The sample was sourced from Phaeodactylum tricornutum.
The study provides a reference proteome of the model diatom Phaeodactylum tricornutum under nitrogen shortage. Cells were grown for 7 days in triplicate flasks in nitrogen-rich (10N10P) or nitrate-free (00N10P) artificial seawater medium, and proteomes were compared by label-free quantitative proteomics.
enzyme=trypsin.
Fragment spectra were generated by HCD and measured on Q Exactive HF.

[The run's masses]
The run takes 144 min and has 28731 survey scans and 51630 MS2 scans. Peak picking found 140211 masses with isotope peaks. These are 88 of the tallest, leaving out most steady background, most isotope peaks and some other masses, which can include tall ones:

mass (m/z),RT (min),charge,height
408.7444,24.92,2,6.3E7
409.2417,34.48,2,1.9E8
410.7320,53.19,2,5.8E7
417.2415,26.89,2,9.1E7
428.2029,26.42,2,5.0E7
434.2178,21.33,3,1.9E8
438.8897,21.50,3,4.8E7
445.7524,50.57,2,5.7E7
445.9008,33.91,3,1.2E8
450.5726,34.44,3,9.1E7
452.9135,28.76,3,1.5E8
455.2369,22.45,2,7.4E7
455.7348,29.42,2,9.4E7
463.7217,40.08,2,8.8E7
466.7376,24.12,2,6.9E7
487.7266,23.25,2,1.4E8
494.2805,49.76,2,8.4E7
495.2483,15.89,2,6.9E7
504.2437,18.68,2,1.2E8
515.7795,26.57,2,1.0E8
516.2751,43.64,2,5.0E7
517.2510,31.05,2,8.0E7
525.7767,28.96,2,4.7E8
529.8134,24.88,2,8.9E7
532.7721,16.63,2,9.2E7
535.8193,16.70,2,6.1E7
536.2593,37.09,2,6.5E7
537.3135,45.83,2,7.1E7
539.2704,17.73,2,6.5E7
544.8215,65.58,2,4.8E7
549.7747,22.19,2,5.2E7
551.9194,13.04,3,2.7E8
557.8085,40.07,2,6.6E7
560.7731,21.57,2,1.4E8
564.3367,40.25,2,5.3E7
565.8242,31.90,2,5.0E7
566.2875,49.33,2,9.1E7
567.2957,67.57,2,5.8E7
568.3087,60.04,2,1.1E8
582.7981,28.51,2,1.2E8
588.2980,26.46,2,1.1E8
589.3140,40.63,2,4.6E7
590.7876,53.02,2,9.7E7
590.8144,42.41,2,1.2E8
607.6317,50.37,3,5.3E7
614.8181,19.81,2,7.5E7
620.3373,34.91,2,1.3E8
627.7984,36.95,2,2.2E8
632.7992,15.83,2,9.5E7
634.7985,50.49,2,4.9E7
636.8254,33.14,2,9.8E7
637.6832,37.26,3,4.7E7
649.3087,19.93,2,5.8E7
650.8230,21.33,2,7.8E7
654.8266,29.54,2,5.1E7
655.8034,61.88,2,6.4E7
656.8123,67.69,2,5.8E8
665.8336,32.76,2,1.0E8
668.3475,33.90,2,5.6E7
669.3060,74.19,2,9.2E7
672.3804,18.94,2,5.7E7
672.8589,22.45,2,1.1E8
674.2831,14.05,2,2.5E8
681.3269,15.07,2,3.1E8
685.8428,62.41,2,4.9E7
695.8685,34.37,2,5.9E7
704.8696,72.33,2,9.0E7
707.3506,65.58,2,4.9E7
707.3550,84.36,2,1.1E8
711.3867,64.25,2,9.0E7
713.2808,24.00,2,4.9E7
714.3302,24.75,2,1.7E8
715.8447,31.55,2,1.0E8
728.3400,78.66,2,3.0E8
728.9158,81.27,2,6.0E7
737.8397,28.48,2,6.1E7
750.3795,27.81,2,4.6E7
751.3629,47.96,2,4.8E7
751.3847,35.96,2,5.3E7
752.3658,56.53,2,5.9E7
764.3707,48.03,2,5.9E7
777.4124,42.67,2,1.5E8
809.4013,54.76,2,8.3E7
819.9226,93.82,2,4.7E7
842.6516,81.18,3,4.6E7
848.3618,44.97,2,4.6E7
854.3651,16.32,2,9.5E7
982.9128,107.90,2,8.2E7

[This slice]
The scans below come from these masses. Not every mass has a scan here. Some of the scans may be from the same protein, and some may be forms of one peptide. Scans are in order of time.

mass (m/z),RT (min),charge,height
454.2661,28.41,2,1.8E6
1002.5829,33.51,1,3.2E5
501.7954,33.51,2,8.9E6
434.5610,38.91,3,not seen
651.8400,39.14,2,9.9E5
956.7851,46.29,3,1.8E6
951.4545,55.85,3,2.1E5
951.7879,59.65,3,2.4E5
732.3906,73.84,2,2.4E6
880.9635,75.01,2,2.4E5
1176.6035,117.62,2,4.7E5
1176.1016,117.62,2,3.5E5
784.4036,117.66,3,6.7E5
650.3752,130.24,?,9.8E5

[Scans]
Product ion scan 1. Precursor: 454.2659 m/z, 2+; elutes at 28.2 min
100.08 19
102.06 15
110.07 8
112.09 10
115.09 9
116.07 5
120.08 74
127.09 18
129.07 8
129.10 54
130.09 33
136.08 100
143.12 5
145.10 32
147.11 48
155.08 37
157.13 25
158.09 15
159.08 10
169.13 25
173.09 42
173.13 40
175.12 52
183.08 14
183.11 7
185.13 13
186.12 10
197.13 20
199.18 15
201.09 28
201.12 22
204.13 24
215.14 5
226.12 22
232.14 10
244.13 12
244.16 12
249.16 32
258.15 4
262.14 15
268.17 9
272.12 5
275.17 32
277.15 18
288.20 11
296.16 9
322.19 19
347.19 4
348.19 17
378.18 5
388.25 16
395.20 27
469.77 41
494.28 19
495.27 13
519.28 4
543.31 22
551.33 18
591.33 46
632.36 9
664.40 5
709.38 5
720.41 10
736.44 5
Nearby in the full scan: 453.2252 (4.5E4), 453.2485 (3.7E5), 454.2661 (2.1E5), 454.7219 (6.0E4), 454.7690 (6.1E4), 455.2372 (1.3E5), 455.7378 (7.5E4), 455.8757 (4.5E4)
Proposed sequence: ATAIYLAGK [very high, 99%]
From: Ketoreductase domain-containing protein (PTTT1_LOCUS12679, A0A8J9T1X4)
Explained peaks: y1-H2O (129.10) | y1-NH3 (130.09) | Y immonium (136.08) | a2 (145.10) | y1 (147.11) | b2-H2O (155.08) | b2 (173.09) | y2-H2O (186.12) | y2 (204.13) | b3-H2O (226.12) | b3 (244.13) | y3-NH3 (258.15) | y3 (275.17) | internal AIY (348.19) | y4 (388.25) | y5 (551.33) | y6 (664.40)

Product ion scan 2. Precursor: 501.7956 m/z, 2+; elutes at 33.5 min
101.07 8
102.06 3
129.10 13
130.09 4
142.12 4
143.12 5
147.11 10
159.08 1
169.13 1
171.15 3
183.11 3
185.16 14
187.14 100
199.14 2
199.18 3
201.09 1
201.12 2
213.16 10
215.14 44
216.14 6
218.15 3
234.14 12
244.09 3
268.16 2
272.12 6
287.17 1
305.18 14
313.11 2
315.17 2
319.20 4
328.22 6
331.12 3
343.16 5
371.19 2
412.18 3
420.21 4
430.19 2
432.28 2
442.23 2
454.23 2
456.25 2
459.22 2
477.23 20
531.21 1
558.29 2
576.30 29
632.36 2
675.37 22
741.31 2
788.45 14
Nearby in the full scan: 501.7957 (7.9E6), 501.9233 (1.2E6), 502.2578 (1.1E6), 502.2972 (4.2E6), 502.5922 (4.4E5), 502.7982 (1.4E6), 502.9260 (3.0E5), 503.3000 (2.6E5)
Proposed sequence: TLIVVGDASK [very high, 99%]
From: Ketoreductase domain-containing protein (PTTT1_LOCUS12679, A0A8J9T1X4)
Explained peaks: y1-H2O (129.10) | y1-NH3 (130.09) | y1 (147.11) | internal AS (159.08) | internal VV-CO (171.15) | internal IV-CO (185.16) | a2 (187.14) | internal VV (199.14) | internal IV (213.16) | b2 (215.14) | y2 (234.14) | internal GDA (244.09) | internal VGD (272.12) | y3-H2O (287.17) | y3 (305.18) | b3 (328.22) | internal GDAS (331.12) | internal VGDA (343.16) | internal VVGD (371.19) | y4 (420.21) | y5-H2O (459.22) | y5 (477.23) | y6-H2O (558.29) | y6 (576.30) | y7 (675.37) | y8 (788.45)

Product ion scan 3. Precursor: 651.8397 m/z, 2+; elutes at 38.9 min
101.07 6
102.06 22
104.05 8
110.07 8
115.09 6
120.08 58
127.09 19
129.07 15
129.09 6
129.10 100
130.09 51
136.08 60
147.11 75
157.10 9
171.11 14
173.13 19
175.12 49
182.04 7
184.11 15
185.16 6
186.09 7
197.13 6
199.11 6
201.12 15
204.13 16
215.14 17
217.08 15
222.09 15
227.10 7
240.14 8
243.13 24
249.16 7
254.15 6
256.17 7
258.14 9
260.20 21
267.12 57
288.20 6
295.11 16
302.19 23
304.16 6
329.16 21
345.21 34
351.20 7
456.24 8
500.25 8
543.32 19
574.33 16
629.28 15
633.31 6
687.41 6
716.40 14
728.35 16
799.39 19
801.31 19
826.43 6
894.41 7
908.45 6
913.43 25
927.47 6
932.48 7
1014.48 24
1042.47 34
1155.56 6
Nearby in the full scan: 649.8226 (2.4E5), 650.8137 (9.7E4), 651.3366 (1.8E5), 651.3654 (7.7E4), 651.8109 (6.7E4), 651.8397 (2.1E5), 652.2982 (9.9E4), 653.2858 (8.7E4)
Proposed sequence: DRLDEVANEIK picked at isotope +1 [very high, 99%]
From: Ketoreductase domain-containing protein (PTTT1_LOCUS12679, A0A8J9T1X4)
Explained peaks: E immonium (102.06) | y1-H2O (129.10) | y1-NH3 (130.09) | y1 (147.11) | y2 (260.20) | b4 (500.25) | y5 (574.33) | b5 (629.28) | b6 (728.35) | b7 (799.39) | b8 (913.43) | a9 (1014.48) | b9 (1042.47) | b10 (1155.56)

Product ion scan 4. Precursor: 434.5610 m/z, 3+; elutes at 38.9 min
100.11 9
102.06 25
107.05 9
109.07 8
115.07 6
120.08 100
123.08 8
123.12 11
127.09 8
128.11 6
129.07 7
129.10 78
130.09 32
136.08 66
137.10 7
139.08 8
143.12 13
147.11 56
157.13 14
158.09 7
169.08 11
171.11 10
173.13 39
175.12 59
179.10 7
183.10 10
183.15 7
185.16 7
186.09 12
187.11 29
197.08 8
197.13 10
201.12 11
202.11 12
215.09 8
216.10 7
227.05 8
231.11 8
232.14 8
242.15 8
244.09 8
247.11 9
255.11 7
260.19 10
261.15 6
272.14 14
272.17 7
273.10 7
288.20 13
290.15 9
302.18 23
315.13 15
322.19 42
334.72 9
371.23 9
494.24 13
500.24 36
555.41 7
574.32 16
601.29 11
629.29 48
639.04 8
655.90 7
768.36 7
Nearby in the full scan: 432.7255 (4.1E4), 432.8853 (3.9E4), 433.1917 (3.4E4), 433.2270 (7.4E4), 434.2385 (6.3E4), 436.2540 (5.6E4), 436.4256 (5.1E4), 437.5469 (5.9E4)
Proposed sequence: DRLDEVANEIK [high, 95%]
From: Ketoreductase domain-containing protein (PTTT1_LOCUS12679, A0A8J9T1X4)
Explained peaks: E immonium (102.06) | y1-H2O (129.10) | y1-NH3 (130.09) | y1 (147.11) | b2-NH3 (255.11) | y2 (260.19) | b2 (272.14) | internal ANE (315.13) | y3-H2O (371.23) | b4 (500.24) | y5 (574.32) | a5 (601.29) | b5 (629.29)

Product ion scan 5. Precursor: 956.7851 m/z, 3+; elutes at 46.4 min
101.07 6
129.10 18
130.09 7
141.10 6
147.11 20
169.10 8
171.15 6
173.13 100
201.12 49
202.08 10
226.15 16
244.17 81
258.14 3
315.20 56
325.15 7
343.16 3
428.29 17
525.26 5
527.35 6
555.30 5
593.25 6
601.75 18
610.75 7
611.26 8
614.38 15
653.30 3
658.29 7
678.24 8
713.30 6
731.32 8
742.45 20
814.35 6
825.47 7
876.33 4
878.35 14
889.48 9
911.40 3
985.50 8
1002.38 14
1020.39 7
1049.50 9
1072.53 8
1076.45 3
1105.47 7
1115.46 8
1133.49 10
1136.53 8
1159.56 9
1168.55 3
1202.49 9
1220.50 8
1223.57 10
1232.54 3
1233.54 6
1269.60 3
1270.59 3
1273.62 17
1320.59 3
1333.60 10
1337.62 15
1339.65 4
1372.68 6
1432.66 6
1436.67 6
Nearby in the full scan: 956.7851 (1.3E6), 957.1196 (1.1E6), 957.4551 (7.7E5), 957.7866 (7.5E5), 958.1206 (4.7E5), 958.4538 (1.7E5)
Proposed sequence: TVGDDKDM(+15.99)PTGSIVVNSSC(+57.02)M(+15.99)GASVIAPK [very high, 99%]
From: Ketoreductase domain-containing protein (PTTT1_LOCUS12679, A0A8J9T1X4)
Explained peaks: y1-H2O (129.10) | y1-NH3 (130.09) | internal AP-CO (141.10) | y1 (147.11) | internal AP (169.10) | a2 (173.13) | b2 (201.12) | internal NS (202.08) | y2-H2O (226.15) | y2 (244.17) | b3 (258.14) | y3 (315.20) | internal PTGS (343.16) | y4 (428.29) | y10++ (525.26) | y5 (527.35) | b12-H2O++ (601.75) | b12++ (610.75) | b12++ isotope (611.26) | y6 (614.38) | b13-H2O++ (658.29) | b7-H2O (713.30) | b7 (731.32) | y8 (742.45) | b8-CH4SO (814.35) | y9-CH4SO (825.47) | b8 (878.35) | y9 (889.48) | b9-CH4SO (911.40) | y10-CH4SO (985.50) | y10 (1049.50) | y11-CH4SO (1072.53) | b10 (1076.45) | a11 (1105.47) | b11-H2O (1115.46) | b11 (1133.49) | y11 (1136.53) | b12-H2O (1202.49) | b12 (1220.50) | y12 (1223.57) | b13-CH4SO (1269.60) | b13-CH4SO isotope (1270.59) | y13-CH4SO (1273.62) | y13-NH3 (1320.59) | b13 (1333.60) | y13 (1337.62) | y14-CH4SO (1372.68) | b14 (1432.66) | y14 (1436.67)

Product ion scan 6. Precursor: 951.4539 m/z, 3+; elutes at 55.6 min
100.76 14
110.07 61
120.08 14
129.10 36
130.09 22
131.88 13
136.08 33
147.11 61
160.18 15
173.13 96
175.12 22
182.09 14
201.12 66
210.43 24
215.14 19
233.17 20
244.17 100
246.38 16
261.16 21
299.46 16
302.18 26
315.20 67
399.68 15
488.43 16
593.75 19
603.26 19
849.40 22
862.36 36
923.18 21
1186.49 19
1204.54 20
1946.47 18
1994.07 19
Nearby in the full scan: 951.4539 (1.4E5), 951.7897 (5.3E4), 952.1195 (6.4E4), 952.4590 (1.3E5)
Relative to scan 5, the neutral mass is about 15.99 Da lighter. The peaks in common include that scan's b2, y1, y2 and y3. Shifted by that mass: that scan's b8 to 862.36.
Proposed sequence: TVGDDKDMPTGSIVVNSSC(+57.02)M(+15.99)GASVIAPK [low, 60%]; else anything else [low, 40%]
From: Ketoreductase domain-containing protein (PTTT1_LOCUS12679, A0A8J9T1X4), if the peptide is right
Explained peaks: y1-H2O (129.10) | y1-NH3 (130.09) | y1 (147.11) | a2 (173.13) | b2 (201.12) | y2 (244.17) | y3 (315.20) | b12-H2O++ (593.75) | b8 (862.36)

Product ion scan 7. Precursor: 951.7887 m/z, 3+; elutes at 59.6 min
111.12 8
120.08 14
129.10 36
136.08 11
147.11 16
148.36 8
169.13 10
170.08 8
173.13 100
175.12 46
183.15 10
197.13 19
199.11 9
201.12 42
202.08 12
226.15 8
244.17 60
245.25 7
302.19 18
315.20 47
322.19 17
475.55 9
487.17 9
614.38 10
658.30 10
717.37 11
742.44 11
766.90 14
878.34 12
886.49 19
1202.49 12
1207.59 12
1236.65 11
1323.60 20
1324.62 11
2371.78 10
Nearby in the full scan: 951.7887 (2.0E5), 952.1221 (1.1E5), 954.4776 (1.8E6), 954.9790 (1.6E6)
Proposed sequence: TVGDDKDM(+15.99)PTGSIVVNSSC(+57.02)MGASVIAPK picked at isotope +1 [high, 85%]; else anything else [very low, 15%]
From: Ketoreductase domain-containing protein (PTTT1_LOCUS12679, A0A8J9T1X4)
Explained peaks: y1-H2O (129.10) | y1 (147.11) | a2 (173.13) | internal PT (199.11) | b2 (201.12) | internal NS (202.08) | y2-H2O (226.15) | y2 (244.17) | y3 (315.20) | y6 (614.38) | b13-H2O++ (658.30) | y8 (742.44) | b8 (878.34) | b12-H2O (1202.49) | y12 (1207.59)

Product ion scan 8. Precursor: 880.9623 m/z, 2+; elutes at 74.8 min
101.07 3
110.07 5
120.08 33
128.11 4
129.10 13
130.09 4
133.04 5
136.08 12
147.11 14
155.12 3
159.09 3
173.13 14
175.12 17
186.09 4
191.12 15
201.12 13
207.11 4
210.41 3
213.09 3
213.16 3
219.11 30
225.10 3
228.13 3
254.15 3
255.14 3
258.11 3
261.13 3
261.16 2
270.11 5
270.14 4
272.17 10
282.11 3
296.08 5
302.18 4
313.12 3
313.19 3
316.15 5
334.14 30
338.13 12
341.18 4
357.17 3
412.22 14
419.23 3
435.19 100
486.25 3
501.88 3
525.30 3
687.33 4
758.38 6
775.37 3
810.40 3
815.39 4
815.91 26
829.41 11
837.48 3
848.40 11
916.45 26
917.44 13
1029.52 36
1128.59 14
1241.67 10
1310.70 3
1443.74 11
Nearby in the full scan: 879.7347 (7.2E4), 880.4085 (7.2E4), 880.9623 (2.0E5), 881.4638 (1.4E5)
Proposed sequence: AFVN(+0.98)SLVLSAATENAPR [high, 90%]
From: Ketoreductase domain-containing protein (PTTT1_LOCUS12679, A0A8J9T1X4)
Explained peaks: F immonium (120.08) | y1 (175.12) | a2 (191.12) | b2 (219.11) | y2-NH3 (255.14) | y2 (272.17) | y6 (687.33) | y7 (758.38) | y8 (829.41) | y9 (916.45) | y10 (1029.52) | y11 (1128.59) | y12 (1241.67) | y13-H2O (1310.70) | y14 (1443.74)

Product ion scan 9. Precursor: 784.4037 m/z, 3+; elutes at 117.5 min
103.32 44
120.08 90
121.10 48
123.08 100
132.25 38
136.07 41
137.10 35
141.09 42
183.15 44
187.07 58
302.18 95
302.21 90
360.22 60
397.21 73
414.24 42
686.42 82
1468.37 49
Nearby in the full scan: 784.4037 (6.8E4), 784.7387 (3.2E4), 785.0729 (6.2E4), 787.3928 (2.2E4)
Proposed sequence: GELPLADTPDEAIEDVLNVNVK [low, 60%]; else anything else [low, 40%]
From: Ketoreductase domain-containing protein (PTTT1_LOCUS12679, A0A8J9T1X4), if the peptide is right
Explained peaks: b2 (187.07) | y3 (360.22) | b4 (397.21) | y6 (686.42)

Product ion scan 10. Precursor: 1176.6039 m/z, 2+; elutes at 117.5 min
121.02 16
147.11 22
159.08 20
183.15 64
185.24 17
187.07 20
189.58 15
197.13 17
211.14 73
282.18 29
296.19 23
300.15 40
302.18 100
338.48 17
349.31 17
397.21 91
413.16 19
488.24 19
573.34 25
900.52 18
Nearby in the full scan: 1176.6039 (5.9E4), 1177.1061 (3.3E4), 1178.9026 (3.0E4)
Proposed sequence: GELPLADTPDEAIEDVLNVNVK picked at isotope +1 [high, 90%]
From: Ketoreductase domain-containing protein (PTTT1_LOCUS12679, A0A8J9T1X4)
Explained peaks: y1 (147.11) | a2 (159.08) | b2 (187.07) | internal PLA (282.18) | b3 (300.15) | b4 (397.21) | internal PDEA (413.16) | y5 (573.34) | y8 (900.52)

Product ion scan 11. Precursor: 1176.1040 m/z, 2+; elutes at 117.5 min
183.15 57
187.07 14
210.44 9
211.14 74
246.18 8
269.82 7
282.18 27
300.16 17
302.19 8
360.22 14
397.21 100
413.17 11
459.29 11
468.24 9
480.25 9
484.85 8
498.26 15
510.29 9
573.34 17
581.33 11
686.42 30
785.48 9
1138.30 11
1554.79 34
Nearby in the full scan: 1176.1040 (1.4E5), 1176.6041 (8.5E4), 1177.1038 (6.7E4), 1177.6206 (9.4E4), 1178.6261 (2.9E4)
Proposed sequence: GELPLADTPDEAIEDVLNVNVK [very high, 99%]
From: Ketoreductase domain-containing protein (PTTT1_LOCUS12679, A0A8J9T1X4)
Explained peaks: internal LP-CO (183.15) | b2 (187.07) | internal LP (211.14) | y2 (246.18) | internal PLA (282.18) | b3 (300.16) | y3 (360.22) | b4 (397.21) | internal PDEA (413.17) | y4 (459.29) | internal PLADT (498.26) | b5 (510.29) | y5 (573.34) | b6 (581.33) | y6 (686.42) | y7 (785.48) | y14 (1554.79)

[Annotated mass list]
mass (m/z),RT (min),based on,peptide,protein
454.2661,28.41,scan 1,ATAIYLAGK,Ketoreductase domain-containing protein (A0A8J9T1X4)
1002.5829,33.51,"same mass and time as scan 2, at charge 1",TLIVVGDASK,Ketoreductase domain-containing protein (A0A8J9T1X4)
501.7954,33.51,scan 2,TLIVVGDASK,Ketoreductase domain-containing protein (A0A8J9T1X4)
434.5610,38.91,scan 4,DRLDEVANEIK,Ketoreductase domain-containing protein (A0A8J9T1X4)
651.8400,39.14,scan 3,DRLDEVANEIK picked at isotope +1,Ketoreductase domain-containing protein (A0A8J9T1X4)
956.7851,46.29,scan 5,TVGDDKDM(+15.99)PTGSIVVNSSC(+57.02)M(+15.99)GASVIAPK,Ketoreductase domain-containing protein (A0A8J9T1X4)
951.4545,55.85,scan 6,TVGDDKDMPTGSIVVNSSC(+57.02)M(+15.99)GASVIAPK (uncertain),"Ketoreductase domain-containing protein (A0A8J9T1X4), if the peptide is right"
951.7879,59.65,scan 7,TVGDDKDM(+15.99)PTGSIVVNSSC(+57.02)MGASVIAPK picked at isotope +1,Ketoreductase domain-containing protein (A0A8J9T1X4)
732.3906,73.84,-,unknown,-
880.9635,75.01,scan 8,AFVN(+0.98)SLVLSAATENAPR,Ketoreductase domain-containing protein (A0A8J9T1X4)
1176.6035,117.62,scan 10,GELPLADTPDEAIEDVLNVNVK picked at isotope +1,Ketoreductase domain-containing protein (A0A8J9T1X4)
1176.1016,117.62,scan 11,GELPLADTPDEAIEDVLNVNVK,Ketoreductase domain-containing protein (A0A8J9T1X4)
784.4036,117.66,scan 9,GELPLADTPDEAIEDVLNVNVK (uncertain),"Ketoreductase domain-containing protein (A0A8J9T1X4), if the peptide is right"
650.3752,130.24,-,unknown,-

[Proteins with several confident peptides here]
- Scans 1, 2, 3, 4, 5, 7, 8, 10 and 11: 6 peptides of Ketoreductase domain-containing protein (PTTT1_LOCUS12679, A0A8J9T1X4). These scans cover residues 23-31, 44-54, 62-71, 101-122, 138-165 and 177-193 of its 269 residues. Scans 6 and 9 may belong here too.